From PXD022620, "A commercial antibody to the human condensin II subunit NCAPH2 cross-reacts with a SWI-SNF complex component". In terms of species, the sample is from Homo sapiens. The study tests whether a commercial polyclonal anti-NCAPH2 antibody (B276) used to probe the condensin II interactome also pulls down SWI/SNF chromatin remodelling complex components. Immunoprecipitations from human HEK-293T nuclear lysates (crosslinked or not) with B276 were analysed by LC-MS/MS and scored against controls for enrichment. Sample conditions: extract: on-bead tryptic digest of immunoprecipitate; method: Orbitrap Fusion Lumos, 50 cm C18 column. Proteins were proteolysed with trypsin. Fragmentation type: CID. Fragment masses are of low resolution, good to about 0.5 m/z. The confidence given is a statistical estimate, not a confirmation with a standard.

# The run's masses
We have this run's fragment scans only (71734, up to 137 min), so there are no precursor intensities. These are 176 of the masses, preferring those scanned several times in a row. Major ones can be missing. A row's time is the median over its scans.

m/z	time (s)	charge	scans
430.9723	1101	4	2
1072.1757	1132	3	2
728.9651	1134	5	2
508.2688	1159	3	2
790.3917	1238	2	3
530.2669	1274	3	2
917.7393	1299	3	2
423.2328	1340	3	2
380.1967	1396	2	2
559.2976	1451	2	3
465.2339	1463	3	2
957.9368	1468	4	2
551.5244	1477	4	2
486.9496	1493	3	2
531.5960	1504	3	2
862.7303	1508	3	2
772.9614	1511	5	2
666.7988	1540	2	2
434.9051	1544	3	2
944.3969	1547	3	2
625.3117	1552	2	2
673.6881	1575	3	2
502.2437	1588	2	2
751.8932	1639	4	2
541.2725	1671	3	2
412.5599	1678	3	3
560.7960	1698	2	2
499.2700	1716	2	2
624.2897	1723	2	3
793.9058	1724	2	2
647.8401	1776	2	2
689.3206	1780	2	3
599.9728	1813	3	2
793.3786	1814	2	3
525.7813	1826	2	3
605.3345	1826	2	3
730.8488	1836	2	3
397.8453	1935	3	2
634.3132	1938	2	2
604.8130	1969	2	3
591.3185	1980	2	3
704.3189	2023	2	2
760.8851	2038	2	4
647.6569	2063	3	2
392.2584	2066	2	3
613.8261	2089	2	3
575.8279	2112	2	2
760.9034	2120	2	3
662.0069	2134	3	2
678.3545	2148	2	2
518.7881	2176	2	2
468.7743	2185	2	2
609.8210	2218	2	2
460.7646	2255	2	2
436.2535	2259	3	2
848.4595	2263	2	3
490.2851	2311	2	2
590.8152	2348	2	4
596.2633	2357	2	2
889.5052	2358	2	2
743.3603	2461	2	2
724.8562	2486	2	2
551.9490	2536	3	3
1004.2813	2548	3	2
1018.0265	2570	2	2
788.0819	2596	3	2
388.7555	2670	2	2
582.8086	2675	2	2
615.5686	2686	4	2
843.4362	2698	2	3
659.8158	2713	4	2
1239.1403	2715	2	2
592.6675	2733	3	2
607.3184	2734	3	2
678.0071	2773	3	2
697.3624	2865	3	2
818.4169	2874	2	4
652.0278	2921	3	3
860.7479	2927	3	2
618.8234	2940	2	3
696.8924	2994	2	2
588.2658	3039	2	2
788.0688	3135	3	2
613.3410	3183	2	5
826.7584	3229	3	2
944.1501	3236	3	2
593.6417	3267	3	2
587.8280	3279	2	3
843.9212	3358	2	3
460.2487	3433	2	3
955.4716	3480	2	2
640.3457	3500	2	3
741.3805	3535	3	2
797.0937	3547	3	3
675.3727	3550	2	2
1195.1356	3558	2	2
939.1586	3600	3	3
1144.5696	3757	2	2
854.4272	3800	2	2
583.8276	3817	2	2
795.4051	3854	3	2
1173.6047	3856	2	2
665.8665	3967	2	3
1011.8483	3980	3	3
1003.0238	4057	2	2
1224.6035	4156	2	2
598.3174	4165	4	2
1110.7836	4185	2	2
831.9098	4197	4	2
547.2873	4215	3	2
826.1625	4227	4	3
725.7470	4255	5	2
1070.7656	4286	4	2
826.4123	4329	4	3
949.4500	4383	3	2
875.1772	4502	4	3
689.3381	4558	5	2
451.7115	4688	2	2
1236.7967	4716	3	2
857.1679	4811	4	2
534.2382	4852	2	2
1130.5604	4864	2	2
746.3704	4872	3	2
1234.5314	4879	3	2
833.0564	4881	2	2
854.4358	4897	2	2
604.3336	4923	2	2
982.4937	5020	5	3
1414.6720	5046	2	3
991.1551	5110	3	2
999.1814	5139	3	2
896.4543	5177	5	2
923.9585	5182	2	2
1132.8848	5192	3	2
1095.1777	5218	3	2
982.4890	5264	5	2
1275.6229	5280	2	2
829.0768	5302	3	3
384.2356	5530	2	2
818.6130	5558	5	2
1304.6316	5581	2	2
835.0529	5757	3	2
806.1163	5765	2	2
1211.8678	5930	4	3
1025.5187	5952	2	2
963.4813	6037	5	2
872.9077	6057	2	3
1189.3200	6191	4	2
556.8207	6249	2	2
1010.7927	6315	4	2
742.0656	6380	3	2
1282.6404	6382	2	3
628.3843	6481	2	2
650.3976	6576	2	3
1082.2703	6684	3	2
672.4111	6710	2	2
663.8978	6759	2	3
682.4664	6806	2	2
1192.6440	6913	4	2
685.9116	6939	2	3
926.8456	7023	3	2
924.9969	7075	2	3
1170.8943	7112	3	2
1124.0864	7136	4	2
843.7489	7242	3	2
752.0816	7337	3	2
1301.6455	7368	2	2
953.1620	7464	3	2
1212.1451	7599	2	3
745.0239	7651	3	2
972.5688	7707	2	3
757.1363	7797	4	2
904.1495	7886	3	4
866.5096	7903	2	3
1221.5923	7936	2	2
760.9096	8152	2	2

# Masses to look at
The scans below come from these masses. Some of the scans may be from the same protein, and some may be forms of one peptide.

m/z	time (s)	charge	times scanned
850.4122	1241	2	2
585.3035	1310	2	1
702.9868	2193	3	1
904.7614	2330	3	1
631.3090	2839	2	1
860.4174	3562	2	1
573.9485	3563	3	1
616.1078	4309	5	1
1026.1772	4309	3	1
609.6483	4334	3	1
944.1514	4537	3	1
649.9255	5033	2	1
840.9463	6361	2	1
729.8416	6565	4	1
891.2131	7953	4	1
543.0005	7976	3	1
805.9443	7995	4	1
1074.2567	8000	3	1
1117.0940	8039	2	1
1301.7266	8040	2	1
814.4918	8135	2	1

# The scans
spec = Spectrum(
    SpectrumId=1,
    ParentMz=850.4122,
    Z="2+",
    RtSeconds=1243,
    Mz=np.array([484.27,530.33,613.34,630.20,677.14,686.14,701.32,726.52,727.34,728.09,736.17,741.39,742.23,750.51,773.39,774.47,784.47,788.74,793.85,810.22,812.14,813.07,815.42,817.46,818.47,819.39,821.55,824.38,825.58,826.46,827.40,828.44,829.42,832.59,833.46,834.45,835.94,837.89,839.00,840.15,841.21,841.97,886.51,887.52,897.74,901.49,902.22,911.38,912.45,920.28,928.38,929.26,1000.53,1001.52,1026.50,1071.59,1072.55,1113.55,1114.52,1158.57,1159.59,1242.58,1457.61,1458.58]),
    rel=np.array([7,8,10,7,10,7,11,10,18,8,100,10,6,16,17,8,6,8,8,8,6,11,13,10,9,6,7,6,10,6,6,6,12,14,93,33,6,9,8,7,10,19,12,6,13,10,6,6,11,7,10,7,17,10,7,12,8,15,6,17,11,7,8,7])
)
Putative IDs:
1. SLEQESNGEIEHVTK (prob. 99%)
Protein: Condensin-2 complex subunit D3 (NCAPD3, P42695)
Marked peaks:
- y4, 484.27
- y5, 613.34
- y6, 726.52
- y8, 912.45
- y9, 1026.50
- y10, 1113.55
- y11, 1242.58
- y13^2, 750.51
- precursor-H2O^2, 841.21
- y10 M+1, 1114.52

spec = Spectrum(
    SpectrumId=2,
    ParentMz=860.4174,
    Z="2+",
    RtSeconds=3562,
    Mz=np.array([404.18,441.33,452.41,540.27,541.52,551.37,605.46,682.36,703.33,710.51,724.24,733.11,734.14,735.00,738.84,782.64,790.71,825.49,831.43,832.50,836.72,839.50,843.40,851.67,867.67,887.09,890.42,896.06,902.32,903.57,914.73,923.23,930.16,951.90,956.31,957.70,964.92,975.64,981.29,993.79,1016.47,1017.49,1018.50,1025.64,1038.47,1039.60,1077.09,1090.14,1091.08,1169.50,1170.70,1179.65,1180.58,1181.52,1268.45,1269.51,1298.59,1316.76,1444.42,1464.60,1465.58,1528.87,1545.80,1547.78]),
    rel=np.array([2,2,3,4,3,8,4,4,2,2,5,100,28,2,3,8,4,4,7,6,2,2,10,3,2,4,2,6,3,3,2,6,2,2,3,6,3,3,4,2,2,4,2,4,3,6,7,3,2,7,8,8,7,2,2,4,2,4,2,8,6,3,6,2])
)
Putative IDs:
1. GVVPVVMDCESTVQEK (prob. 90%)
Protein: Condensin-2 complex subunit D3 (NCAPD3, P42695)
Marked peaks:
- y3, 404.18
- y9, 1038.47
- y10, 1169.50
- y11, 1268.45
- y13, 1464.60
- y13^2, 733.11
- b5, 452.41
- b6, 551.37
- b7, 682.36
- b13, 1316.76
- b13-H2O, 1298.59
- y13 M+1, 1465.58

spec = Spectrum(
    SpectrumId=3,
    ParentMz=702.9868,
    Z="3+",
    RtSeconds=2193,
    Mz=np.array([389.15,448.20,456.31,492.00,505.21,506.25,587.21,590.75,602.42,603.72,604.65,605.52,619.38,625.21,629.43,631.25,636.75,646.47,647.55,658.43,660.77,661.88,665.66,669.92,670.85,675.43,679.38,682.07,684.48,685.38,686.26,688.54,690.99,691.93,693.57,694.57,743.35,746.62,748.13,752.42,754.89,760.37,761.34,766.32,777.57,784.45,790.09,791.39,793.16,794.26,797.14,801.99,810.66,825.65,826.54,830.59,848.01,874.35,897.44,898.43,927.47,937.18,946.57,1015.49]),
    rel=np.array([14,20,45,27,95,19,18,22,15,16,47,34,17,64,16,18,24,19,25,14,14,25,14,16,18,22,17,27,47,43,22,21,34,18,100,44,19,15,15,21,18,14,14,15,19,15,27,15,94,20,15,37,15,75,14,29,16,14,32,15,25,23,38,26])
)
Putative IDs:
1. SEPSGEINIDSSGETVGSGER (prob. 90%)
Protein: Condensin-2 complex subunit D3 (NCAPD3, P42695)
Marked peaks:
- y4, 448.20
- y5, 505.21
- y12^2, 590.75
- y13^2, 647.55
- y16^2, 825.65
- y18^2, 897.44
- b6, 587.21
- b9, 927.47
- b16^2, 801.99
- b17^2, 830.59
- b16-H2O^2, 793.16
- y5 M+1, 506.25

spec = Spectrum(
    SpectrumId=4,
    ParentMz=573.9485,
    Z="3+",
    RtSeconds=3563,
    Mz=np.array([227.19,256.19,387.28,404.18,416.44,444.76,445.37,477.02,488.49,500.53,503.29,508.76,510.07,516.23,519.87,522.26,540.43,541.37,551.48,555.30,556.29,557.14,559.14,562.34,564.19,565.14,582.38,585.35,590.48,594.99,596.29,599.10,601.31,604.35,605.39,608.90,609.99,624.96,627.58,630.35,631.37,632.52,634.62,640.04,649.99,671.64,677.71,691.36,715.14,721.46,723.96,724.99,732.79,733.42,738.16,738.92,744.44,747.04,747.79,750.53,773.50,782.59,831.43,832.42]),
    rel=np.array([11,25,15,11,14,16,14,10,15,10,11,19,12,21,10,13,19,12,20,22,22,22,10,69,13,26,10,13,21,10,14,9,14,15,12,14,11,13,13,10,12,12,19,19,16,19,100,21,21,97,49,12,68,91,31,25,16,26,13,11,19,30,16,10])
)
The same neutral mass as scan 2, in a different charge state and at about the same time. Recurring here: that scan's b6, y3 and y13^2.
Putative IDs:
1. GVVPVVMDCESTVQEK (prob. 90%)
Protein: Condensin-2 complex subunit D3 (NCAPD3, P42695)
Marked peaks:
- y3, 404.18
- y4, 503.29
- y5, 604.35
- y6, 691.36
- y9^2, 519.87
- y10^2, 585.35
- y13^2, 732.79
- y14^2, 782.59
- b3, 256.19
- b6, 551.48
- y13-H2O^2, 723.96

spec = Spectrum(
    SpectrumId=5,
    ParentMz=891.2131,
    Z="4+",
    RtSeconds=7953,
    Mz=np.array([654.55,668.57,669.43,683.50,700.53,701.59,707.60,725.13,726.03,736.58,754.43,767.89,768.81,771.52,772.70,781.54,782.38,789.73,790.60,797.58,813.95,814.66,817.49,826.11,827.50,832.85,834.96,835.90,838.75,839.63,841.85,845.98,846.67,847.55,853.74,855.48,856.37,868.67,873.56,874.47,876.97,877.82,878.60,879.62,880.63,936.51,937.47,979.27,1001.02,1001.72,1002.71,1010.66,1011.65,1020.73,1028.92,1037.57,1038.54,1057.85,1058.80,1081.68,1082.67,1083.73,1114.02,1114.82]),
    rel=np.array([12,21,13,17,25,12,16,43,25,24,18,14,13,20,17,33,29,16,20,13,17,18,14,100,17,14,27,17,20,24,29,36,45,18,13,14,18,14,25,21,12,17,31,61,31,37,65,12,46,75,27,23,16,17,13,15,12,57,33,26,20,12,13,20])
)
Putative IDs:
1. EYGLHAAGLYFLLLEVPGSVANQVFHPVMFDK (prob. 90%)
Protein: Condensin-2 complex subunit D3 (NCAPD3, P42695)
Marked peaks:
- y7, 873.56
- y17^2, 936.51
- y18^2, 1001.02
- y19^2, 1057.85
- b13^2, 725.13
- b14^2, 781.54
- b15^2, 845.98

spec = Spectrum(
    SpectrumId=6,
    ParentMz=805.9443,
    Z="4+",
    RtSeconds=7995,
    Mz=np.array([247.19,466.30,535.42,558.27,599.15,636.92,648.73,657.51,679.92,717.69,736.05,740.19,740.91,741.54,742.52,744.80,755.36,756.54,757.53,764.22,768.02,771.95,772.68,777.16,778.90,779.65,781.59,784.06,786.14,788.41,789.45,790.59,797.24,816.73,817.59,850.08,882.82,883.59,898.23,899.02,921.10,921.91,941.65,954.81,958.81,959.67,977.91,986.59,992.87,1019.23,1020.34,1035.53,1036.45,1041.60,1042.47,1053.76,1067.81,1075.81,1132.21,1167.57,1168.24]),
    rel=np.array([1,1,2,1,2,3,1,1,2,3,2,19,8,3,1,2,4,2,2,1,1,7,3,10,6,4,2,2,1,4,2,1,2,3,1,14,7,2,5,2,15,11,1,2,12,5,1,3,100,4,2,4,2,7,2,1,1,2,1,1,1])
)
Putative IDs:
1. VFTLDVVLALLELPEREVDNTLSLEHQK (prob. 99%)
Protein: Condensin-2 complex subunit D3 (NCAPD3, P42695)
Marked peaks:
- y6, 741.54
- y9^2, 535.42
- y15^2, 898.23
- y16^2, 954.81
- y16^3, 636.92
- y18^2, 1075.81
- y18^3, 717.69
- y19^3, 755.36
- y21^3, 816.73
- y23^3, 882.82
- y24^3, 921.10
- y27^3, 1041.60
- b9 or y25^3, 958.81
- y6 M+1, 742.52

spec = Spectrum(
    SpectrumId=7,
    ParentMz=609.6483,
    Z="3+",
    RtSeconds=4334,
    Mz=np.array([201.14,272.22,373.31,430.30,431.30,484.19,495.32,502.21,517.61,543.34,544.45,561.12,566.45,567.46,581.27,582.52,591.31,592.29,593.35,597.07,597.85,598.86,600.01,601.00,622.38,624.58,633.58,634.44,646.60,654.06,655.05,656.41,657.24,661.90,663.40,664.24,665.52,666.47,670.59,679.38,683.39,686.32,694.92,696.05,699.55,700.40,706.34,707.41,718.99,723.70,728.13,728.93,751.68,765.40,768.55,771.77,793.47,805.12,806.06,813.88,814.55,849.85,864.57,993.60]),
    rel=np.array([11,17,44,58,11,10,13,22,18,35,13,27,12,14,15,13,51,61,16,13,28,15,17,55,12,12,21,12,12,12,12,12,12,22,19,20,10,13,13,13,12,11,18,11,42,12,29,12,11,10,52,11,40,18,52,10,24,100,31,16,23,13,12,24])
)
Putative IDs:
1. SISDVTFGAGVSYIGTPR (prob. 90%)
Protein: Condensin-2 complex subunit D3 (NCAPD3, P42695)
Marked peaks:
- y2, 272.22
- y3, 373.31
- y4, 430.30
- y5, 543.34
- y6, 706.34
- y7, 793.47
- y13^2, 663.40
- y16^2, 813.88
- b2, 201.14
- b5, 502.21
- b14^2, 699.55
- b15^2, 728.13
- y16-H2O^2, 805.12
- b15-H2O^2, 718.99
- y4 M+1, 431.30
- y5 M+1, 544.45
- y6 M+1, 707.41

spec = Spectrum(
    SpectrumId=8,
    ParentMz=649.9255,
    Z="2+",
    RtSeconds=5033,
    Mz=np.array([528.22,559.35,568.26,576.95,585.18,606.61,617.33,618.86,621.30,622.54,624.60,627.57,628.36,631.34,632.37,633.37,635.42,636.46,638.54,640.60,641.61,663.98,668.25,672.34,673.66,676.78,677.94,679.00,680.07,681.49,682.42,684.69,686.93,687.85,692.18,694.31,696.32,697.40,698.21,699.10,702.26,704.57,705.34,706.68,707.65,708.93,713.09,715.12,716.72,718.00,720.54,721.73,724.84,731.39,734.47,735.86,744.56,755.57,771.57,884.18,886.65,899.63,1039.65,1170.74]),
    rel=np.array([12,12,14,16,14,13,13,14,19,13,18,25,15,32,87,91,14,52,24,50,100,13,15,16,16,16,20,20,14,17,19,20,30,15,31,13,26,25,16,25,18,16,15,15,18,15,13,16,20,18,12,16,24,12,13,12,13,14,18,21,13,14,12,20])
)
Putative IDs:
1. KSALQVLVSILK (prob. 99%)
Protein: Condensin-2 complex subunit D3 (NCAPD3, P42695)
Marked peaks:
- y5, 559.35
- y6, 672.34
- y7, 771.57
- y8, 899.63
- y11, 1170.74
- b5, 528.22
- b10, 1039.65
- precursor-H2O^2, 640.60

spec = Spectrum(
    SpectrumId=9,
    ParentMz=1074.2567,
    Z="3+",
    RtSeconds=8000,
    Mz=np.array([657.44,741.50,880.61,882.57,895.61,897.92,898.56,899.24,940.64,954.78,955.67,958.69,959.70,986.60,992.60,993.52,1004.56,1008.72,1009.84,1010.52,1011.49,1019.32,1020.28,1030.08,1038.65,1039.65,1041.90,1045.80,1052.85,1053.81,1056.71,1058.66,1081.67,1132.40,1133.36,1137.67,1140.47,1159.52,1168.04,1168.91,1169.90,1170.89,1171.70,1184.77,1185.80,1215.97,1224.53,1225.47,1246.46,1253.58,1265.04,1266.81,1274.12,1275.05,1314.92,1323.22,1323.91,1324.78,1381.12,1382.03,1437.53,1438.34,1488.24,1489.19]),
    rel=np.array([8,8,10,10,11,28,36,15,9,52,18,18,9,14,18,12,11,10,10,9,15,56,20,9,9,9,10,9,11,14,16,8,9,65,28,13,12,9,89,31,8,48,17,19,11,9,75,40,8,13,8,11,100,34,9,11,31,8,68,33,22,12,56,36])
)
Same neutral mass as scan 6, at another charge and at about the same time. Shared peaks include that scan's y6, y15^2 and y16^2.
Putative IDs:
1. VFTLDVVLALLELPEREVDNTLSLEHQK (prob. 99%)
Protein: Condensin-2 complex subunit D3 (NCAPD3, P42695)
Marked peaks:
- y6, 741.50
- y15^2, 897.92
- y16^2, 954.78
- y19^2, 1132.40
- y20^2, 1168.04
- y21^2, 1224.53
- y22^2, 1274.12
- y23^2, 1323.22
- y24^2, 1381.12
- y25^2, 1437.53
- y26^2, 1488.24
- y26^3, 992.60
- b9, 958.69
- y11-NH3, 1266.81
- y22-H2O^2, 1265.04
- b9-H2O, 940.64
- b10-H2O, 1053.81
- y17^2 or b18^2, 1019.32
- y10 or b11, 1184.77
- b9 M+1, 959.70

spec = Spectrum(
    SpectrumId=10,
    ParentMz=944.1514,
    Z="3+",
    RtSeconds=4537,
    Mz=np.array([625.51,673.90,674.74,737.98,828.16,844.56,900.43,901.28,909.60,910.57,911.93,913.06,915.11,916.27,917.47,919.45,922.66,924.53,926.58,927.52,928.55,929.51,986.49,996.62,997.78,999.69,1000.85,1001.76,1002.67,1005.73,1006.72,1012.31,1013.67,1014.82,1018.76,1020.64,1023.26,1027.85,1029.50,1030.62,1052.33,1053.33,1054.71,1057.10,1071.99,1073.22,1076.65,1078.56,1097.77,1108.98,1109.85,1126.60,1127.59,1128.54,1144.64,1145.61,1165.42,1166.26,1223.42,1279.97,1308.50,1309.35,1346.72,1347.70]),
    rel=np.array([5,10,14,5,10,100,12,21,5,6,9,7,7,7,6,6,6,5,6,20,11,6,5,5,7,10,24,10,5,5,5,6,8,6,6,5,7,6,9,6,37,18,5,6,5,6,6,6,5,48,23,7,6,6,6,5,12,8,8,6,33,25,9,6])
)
Putative IDs:
1. SQGNDILCLSLPDKPPPQPQQWNVR (prob. 90%)
Protein: Condensin-2 complex subunit D3 (NCAPD3, P42695)
Marked peaks:
- y7, 927.52
- y11, 1346.72
- y11^2, 673.90
- y12^2, 737.98
- y15^2, 900.43
- y18^2, 1052.33
- y19^2, 1108.98
- y20^2, 1165.42
- y23^2, 1308.50
- b11, 1144.64
- b11-H2O, 1126.60
- y17^2 or b19^2, 1000.85
- y7 M+1, 928.55
- b11 M+1, 1145.61
- y11 M+1, 1347.70

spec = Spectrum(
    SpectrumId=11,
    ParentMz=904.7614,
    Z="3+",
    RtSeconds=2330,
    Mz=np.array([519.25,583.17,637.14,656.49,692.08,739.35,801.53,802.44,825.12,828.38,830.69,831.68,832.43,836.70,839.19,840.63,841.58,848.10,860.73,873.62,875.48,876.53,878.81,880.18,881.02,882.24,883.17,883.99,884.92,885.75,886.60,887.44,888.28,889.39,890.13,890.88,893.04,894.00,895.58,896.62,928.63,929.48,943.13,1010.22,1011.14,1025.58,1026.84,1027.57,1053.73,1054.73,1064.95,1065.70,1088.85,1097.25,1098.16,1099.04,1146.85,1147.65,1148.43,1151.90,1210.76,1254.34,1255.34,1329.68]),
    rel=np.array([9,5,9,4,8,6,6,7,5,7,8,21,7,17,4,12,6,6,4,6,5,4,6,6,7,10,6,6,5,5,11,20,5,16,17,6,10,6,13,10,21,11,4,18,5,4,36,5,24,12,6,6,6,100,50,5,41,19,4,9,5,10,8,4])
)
Putative IDs:
1. TCSQVSSYSLEQESNGEIEHVTKR picked at isotope +1 (prob. 90%)
Protein: Condensin-2 complex subunit D3 (NCAPD3, P42695)
Marked peaks:
- y16^2, 928.63
- y17^2, 1010.22
- y18^2, 1053.73
- y19^2, 1097.25
- y20^2, 1146.85
- y21^2, 1210.76
- y22^2, 1254.34
- y22^3, 836.70
- b5, 519.25

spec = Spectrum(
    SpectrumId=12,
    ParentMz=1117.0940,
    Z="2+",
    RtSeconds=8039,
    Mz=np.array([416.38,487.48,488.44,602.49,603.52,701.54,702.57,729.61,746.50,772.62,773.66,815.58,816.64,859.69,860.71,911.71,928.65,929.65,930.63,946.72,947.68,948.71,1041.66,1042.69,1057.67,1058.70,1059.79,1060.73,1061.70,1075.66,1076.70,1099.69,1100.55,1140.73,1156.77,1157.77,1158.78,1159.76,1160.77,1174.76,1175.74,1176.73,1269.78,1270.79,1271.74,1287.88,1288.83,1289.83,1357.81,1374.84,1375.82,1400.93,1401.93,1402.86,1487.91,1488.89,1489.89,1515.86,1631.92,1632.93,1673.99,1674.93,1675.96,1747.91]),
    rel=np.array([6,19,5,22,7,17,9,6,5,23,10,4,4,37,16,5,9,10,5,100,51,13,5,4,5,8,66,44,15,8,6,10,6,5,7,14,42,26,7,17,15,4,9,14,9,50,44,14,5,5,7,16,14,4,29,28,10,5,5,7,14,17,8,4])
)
Putative IDs:
1. LNGFQWSLEVISSAVDALQR (prob. 90%)
Protein: Condensin-2 complex subunit D3 (NCAPD3, P42695)
Marked peaks:
- y3, 416.38
- y4, 487.48
- y5, 602.49
- y6, 701.54
- y7, 772.62
- y8, 859.69
- y10, 1059.79
- y11, 1158.78
- y12, 1287.88
- y13, 1400.93
- y14, 1487.91
- y15, 1673.99
- b6, 746.50
- b9, 1075.66
- b10, 1174.76
- b12, 1374.84
- b15, 1631.92
- y10-H2O, 1041.66
- y11-H2O, 1140.73
- b6-NH3, 729.61
- b7-H2O, 815.58
- b9-H2O, 1057.67
- b9-NH3, 1058.70
- b10-H2O, 1156.77
- b10-NH3, 1157.77
- b12-NH3, 1357.81
- b14-NH3, 1515.86
- b8-H2O or y9-H2O, 928.65
- b8-NH3 or y9-NH3, 929.65
- y9 or b8, 946.72
- b11-H2O or y12-H2O, 1269.78
- b11-NH3 or y12-NH3, 1270.79
- y4 M+1, 488.44
- y5 M+1, 603.52
- y6 M+1, 702.57
- y7 M+1, 773.66
- y8 M+1, 860.71
- y10 M+1, 1060.73
- b9 M+1, 1076.70
- y11 M+1, 1159.76
- b10 M+1, 1175.74
- y12 M+1, 1288.83
- y13 M+1, 1401.93
- y14 M+1, 1488.89
- y15 M+1, 1674.93

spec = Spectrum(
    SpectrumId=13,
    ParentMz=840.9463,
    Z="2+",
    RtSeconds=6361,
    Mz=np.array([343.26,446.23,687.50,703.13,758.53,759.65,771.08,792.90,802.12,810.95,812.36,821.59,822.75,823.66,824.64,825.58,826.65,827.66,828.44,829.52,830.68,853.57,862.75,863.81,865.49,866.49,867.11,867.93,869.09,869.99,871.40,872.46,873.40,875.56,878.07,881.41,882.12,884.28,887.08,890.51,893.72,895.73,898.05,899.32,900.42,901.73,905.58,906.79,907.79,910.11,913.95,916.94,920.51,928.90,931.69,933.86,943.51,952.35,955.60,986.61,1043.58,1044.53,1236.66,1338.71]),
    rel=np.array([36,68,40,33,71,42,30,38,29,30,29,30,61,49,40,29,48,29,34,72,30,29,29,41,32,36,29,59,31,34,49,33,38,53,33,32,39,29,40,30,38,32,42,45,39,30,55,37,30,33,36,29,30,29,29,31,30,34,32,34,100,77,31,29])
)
Putative IDs:
1. YIFTLGDIAQLCPAR (prob. 90%)
Protein: Condensin-2 complex subunit D3 (NCAPD3, P42695)
Marked peaks:
- y3, 343.26
- y4, 446.23
- y6, 687.50
- y7, 758.53
- y8, 871.40
- y9, 986.61
- y10, 1043.58
- y13^2, 703.13
- b12, 1338.71
- y8-H2O, 853.57
- y7 M+1, 759.65
- y8 M+1, 872.46
- y10 M+1, 1044.53

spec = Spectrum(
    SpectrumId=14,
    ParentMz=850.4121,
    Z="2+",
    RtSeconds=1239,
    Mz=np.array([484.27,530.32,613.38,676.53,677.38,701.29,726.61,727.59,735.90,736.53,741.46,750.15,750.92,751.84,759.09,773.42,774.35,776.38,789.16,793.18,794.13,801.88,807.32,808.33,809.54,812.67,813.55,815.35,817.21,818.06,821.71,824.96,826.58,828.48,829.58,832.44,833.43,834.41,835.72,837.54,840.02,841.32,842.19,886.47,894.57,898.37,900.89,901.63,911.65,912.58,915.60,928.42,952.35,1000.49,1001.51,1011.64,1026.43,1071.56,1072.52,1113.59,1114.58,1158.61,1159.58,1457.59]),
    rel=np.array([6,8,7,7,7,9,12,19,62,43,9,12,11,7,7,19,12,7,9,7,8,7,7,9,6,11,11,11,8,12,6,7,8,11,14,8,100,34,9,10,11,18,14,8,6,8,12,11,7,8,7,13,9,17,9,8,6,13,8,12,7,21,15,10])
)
Same precursor as scan 1 and at about the same time. Shared peaks include that scan's y4, y5, y6, y8, y9 and y10.
Putative IDs:
1. SLEQESNGEIEHVTK (prob. 90%)
Protein: Condensin-2 complex subunit D3 (NCAPD3, P42695)
Marked peaks:
- y4, 484.27
- y5, 613.38
- y6, 726.61
- y8, 912.58
- y9, 1026.43
- y10, 1113.59
- y7-H2O, 837.54
- y8-H2O, 894.57
- b8-NH3, 828.48
- precursor-H2O^2, 841.32
- y10 M+1, 1114.58

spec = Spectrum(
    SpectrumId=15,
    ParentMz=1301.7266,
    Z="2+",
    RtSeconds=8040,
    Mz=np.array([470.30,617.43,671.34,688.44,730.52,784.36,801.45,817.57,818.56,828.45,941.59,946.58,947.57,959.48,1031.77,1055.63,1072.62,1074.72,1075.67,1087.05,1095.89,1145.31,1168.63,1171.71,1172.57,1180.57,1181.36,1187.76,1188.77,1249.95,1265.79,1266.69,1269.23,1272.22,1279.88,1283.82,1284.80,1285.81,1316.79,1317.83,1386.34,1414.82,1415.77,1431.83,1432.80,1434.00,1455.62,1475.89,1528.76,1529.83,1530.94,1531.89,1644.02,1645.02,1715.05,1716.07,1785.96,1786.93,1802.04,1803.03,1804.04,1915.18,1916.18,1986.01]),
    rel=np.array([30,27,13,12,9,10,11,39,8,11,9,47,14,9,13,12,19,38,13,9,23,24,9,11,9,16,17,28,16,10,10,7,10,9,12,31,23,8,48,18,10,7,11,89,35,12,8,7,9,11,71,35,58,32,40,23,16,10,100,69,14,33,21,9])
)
Putative IDs:
1. NQAVQFISALVDELKESIFPVVR (prob. 90%)
Protein: Condensin-2 complex subunit D3 (NCAPD3, P42695)
Marked peaks:
- y4, 470.30
- y5, 617.43
- y6, 730.52
- y7, 817.57
- y8, 946.58
- y9, 1074.72
- y10, 1187.76
- y11, 1316.79
- y12, 1431.83
- y13, 1530.94
- y14, 1644.02
- y15, 1715.05
- y16, 1802.04
- y17, 1915.18
- y18^2, 1031.77
- y19^2, 1095.89
- y20^2, 1145.31
- b6, 688.44
- b7, 801.45
- b9, 959.48
- b10, 1072.62
- b11, 1171.71
- b13, 1415.77
- b14, 1528.76
- b16, 1785.96
- b18, 1986.01
- y12-NH3, 1414.82
- b6-NH3, 671.34
- b7-NH3, 784.36
- b9-H2O, 941.59
- b10-NH3, 1055.63
- y7 M+1, 818.56
- y8 M+1, 947.57
- y9 M+1, 1075.67
- b11 M+1, 1172.57
- y10 M+1, 1188.77
- y11 M+1, 1317.83
- y12 M+1, 1432.80
- y13 M+1, 1531.89
- y14 M+1, 1645.02
- y15 M+1, 1716.07
- b16 M+1, 1786.93
- y16 M+1, 1803.03
- y17 M+1, 1916.18

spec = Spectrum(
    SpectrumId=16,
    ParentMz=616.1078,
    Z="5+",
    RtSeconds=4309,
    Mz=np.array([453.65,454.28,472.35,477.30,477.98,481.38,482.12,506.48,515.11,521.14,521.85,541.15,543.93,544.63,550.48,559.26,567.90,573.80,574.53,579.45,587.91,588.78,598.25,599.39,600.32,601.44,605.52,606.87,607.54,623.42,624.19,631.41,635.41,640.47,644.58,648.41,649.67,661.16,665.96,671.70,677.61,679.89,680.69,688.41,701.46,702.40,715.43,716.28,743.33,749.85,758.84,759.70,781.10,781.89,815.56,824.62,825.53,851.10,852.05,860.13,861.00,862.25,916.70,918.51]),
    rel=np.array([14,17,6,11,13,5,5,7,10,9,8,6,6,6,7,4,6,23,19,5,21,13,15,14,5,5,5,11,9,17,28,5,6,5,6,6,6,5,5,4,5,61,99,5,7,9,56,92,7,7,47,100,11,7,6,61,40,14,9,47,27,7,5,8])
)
Putative IDs:
1. SKPDKDLLMEEDDMALANVVMQEAQKK (prob. 90%)
Protein: Condensin-2 complex subunit D3 (NCAPD3, P42695)
Marked peaks:
- y10^2, 587.91
- y11^2, 623.42
- y12^2, 679.89
- y13^2, 715.43
- y14^2, 781.10
- y14^3, 521.14
- b13^2, 758.84
- b14^2, 824.62
- b15^2, 860.13
- b15^3, 573.80
- b15-H2O^2, 851.10
- b9^2 or y14-H2O^3, 515.11

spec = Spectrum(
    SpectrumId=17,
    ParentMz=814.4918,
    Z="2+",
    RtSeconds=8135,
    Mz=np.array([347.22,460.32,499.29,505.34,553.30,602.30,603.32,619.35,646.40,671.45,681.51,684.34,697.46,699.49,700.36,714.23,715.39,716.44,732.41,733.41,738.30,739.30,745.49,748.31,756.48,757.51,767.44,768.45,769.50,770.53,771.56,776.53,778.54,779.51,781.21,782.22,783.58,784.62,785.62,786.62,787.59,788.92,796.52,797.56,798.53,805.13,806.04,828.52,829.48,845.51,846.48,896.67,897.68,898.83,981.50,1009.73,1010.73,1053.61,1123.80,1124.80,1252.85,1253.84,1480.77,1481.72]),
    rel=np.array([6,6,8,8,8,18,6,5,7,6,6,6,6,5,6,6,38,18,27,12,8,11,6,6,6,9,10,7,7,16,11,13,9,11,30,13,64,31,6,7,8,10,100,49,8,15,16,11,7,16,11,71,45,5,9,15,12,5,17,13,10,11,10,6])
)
Putative IDs:
1. NFIEN[Deamidated]IIPIIISLK (prob. 50%)
2. N[Deamidated]FIENIIPIIISLK (prob. 35%)
Positional isomers that this scan does not fully resolve.
Protein: Condensin-2 complex subunit D3 (NCAPD3, P42695)
Marked peaks (first sequence):
- y4, 460.32
- y7, 783.58
- y8, 896.67
- y9, 1009.73
- y9^2, 505.34
- y10, 1124.80
- y11, 1253.84
- y13^2, 757.51
- b5, 619.35
- b6, 732.41
- b7, 845.51
- b5-NH3, 602.30
- b6-NH3, 715.39
- b7-NH3, 828.52
- b5-NH3 M+1, 603.32
- b6-NH3 M+1, 716.44
- b6 M+1, 733.41
- y7 M+1, 784.62
- b7-NH3 M+1, 829.48
- b7 M+1, 846.48
- y8 M+1, 897.68

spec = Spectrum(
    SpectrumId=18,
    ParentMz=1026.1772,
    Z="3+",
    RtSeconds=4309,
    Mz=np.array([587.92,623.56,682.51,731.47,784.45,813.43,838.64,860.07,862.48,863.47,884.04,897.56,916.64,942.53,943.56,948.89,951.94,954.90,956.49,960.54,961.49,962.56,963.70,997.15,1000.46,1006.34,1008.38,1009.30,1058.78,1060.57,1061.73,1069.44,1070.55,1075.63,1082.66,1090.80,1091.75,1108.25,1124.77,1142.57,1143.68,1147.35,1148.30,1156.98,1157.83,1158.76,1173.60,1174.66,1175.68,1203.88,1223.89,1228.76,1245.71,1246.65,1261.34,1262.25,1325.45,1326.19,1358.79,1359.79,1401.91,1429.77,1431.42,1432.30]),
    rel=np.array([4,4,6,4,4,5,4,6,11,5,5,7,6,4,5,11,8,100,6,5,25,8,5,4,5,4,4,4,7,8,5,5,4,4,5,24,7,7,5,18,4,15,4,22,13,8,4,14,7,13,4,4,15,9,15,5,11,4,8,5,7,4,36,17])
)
Putative IDs:
1. SKPDKDLLMEEDDMALANVVMQEAQKK (prob. 99%)
Protein: Condensin-2 complex subunit D3 (NCAPD3, P42695)
Marked peaks:
- y6, 731.47
- y7, 862.48
- y8, 961.49
- y9, 1060.57
- y10, 1174.66
- y11, 1245.71
- y12, 1358.79
- y13, 1429.77
- y15^2, 838.64
- y17^2, 960.54
- y19^2, 1090.80
- y20^2, 1147.35
- y21^2, 1203.88
- y22^2, 1261.34
- y23^2, 1325.45
- y25^2, 1431.42
- y25^3, 954.90
- b7, 784.45
- b8, 897.56
- b15^2, 860.07
- b20^2, 1108.25
- b21^2, 1173.60
- y7 M+1, 863.47
- y8 M+1, 962.56
- y9 M+1, 1061.73
- y10 M+1, 1175.68
- y11 M+1, 1246.65
- y12 M+1, 1359.79

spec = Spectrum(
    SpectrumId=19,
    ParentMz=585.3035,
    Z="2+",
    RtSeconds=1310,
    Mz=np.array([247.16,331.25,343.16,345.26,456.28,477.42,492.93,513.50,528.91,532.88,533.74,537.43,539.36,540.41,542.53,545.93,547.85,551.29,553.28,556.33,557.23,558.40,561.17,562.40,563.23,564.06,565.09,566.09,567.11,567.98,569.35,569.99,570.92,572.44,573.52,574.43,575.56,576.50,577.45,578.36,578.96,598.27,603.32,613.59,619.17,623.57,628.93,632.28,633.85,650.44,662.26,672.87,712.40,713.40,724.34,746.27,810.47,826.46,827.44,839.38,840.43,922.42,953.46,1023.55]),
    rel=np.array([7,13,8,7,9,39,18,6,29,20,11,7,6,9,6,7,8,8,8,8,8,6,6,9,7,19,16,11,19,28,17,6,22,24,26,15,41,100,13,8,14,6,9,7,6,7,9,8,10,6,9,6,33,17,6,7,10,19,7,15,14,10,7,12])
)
Putative IDs:
1. LCLQHEDLAK (prob. 90%)
Protein: Condensin-2 complex subunit D3 (NCAPD3, P42695)
Marked peaks:
- y3, 331.25
- y6, 712.40
- y7, 840.43
- y8, 953.46
- y8^2, 477.42
- y9^2, 528.91
- b6, 724.34
- b7, 839.38
- b9, 1023.55
- y5-H2O, 557.23
- precursor-H2O^2, 576.50
- y6 M+1, 713.40

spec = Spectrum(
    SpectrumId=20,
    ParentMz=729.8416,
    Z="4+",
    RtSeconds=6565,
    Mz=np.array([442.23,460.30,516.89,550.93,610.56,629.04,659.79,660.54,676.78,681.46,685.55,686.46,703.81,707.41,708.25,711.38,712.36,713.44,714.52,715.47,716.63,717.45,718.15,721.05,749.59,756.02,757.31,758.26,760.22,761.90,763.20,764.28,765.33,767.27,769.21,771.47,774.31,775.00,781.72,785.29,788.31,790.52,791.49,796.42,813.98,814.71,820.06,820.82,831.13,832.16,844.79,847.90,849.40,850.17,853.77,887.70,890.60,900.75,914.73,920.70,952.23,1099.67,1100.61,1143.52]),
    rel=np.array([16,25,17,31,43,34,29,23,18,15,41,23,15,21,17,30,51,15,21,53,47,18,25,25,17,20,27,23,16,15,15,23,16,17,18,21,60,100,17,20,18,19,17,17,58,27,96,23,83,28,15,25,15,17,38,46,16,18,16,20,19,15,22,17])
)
Putative IDs:
1. ASAETPAEEQELLTQVCGDVLSTCEHR (prob. 90%)
Protein: Condensin-2 complex subunit D3 (NCAPD3, P42695)
Marked peaks:
- y11^2, 610.56
- y14^2, 774.31
- y15^2, 831.13
- y16^2, 887.70
- y17^2, 952.23
- y22^3, 820.06
- y23^3, 853.77
- b5, 460.30
- b8, 757.31
- b11, 1143.52
- b13^2, 685.55
- b16^2, 849.40
- b5-H2O, 442.23

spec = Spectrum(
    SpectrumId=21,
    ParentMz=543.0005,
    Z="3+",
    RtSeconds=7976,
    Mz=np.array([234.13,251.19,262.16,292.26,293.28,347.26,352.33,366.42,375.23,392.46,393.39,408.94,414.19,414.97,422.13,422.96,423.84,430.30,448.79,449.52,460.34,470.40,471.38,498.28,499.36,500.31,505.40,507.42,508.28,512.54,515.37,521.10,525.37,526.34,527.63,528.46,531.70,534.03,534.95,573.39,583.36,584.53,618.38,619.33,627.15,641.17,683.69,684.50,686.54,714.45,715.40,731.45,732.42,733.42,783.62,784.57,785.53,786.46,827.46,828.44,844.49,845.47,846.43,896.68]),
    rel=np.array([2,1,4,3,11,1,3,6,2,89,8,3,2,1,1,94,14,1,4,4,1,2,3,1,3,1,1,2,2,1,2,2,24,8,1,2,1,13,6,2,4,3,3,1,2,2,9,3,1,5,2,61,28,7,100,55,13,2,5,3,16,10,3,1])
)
Putative IDs:
1. NFIENIIPIIISLK (prob. 99%)
Protein: Condensin-2 complex subunit D3 (NCAPD3, P42695)
Marked peaks:
- y7, 783.62
- y7^2, 392.46
- y8^2, 448.79
- y11^2, 627.15
- y12^2, 683.69
- b2, 262.16
- b5, 618.38
- b6, 731.45
- b7, 844.49
- b7^2, 422.96
- b8^2, 471.38
- b6-NH3, 714.45
- a2, 234.13
- b5 M+1, 619.33
- b6-NH3 M+1, 715.40
- b6 M+1, 732.42
- y7 M+1, 784.57
- b7 M+1, 845.47

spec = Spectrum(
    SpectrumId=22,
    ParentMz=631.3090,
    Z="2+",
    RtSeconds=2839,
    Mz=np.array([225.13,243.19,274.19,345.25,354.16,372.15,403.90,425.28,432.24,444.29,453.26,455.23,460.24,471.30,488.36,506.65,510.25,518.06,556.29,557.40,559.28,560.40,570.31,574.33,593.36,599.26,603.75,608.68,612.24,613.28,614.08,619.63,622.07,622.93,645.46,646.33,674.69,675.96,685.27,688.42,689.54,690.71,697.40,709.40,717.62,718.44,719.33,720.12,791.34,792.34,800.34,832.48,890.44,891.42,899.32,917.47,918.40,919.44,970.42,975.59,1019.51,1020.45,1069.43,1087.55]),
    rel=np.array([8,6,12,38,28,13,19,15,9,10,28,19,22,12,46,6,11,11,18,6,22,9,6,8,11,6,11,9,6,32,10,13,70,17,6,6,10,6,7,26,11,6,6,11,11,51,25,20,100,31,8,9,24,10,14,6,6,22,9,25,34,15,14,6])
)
Putative IDs:
1. ELEVCEDVAVR (prob. 90%)
Protein: Condensin-2 complex subunit D3 (NCAPD3, P42695)
Marked peaks:
- y2, 274.19
- y3, 345.25
- y4, 444.29
- y5, 559.28
- y6, 688.42
- y7, 791.34
- y8, 890.44
- y9, 1019.51
- y9^2, 510.25
- b2, 243.19
- b3, 372.15
- b4, 471.30
- b5, 574.33
- b8, 917.47
- b10, 1087.55
- b2-H2O, 225.13
- b3-H2O, 354.16
- b4-H2O, 453.26
- b5-H2O, 556.29
- b6-H2O, 685.27
- b7-H2O, 800.34
- b8-H2O, 899.32
- b9-H2O, 970.42
- b10-H2O, 1069.43
- precursor-H2O^2, 622.07
- b5-H2O M+1, 557.40
- y5 M+1, 560.40
- y6 M+1, 689.54
- y7 M+1, 792.34
- y8 M+1, 891.42
- y9 M+1, 1020.45

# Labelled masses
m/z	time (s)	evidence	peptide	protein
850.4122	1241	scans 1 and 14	SLEQESNGEIEHVTK	NCAPD3
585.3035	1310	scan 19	LCLQHEDLAK	NCAPD3
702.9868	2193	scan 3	SEPSGEINIDSSGETVGSGER	NCAPD3
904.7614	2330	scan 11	TCSQVSSYSLEQESNGEIEHVTKR picked at isotope +1	NCAPD3
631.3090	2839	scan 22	ELEVCEDVAVR	NCAPD3
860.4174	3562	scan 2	GVVPVVMDCESTVQEK	NCAPD3
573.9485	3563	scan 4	GVVPVVMDCESTVQEK	NCAPD3
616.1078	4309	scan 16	SKPDKDLLMEEDDMALANVVMQEAQKK	NCAPD3
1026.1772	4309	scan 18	SKPDKDLLMEEDDMALANVVMQEAQKK	NCAPD3
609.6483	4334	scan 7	SISDVTFGAGVSYIGTPR	NCAPD3
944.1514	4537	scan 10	SQGNDILCLSLPDKPPPQPQQWNVR	NCAPD3
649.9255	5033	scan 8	KSALQVLVSILK	NCAPD3
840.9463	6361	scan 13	YIFTLGDIAQLCPAR	NCAPD3
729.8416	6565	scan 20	ASAETPAEEQELLTQVCGDVLSTCEHR	NCAPD3
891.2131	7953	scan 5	EYGLHAAGLYFLLLEVPGSVANQVFHPVMFDK	NCAPD3
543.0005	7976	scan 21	NFIENIIPIIISLK	NCAPD3
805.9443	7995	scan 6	VFTLDVVLALLELPEREVDNTLSLEHQK	NCAPD3
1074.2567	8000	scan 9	VFTLDVVLALLELPEREVDNTLSLEHQK	NCAPD3
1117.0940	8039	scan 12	LNGFQWSLEVISSAVDALQR	NCAPD3
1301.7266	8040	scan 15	NQAVQFISALVDELKESIFPVVR	NCAPD3
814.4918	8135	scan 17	NFIEN[Deamidated]IIPIIISLK (site uncertain)	NCAPD3

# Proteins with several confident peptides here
- Scans 1, 2, 3, 4, 5, 6, 7, 8, 9, 10, 11, 12, 13, 14, 15, 16, 17, 18, 19, 20, 21 and 22: 17 peptides of Condensin-2 complex subunit D3 (NCAPD3, P42695). These scans cover residues 111-142, 332-354, 410-437, 520-540, 559-570, 623-638, 785-804, 808-834, 856-870, 930-939, 948-958, 1161-1187, 1196-1209, 1388-1411, 1419-1436 and 1449-1473 of its 1498 residues.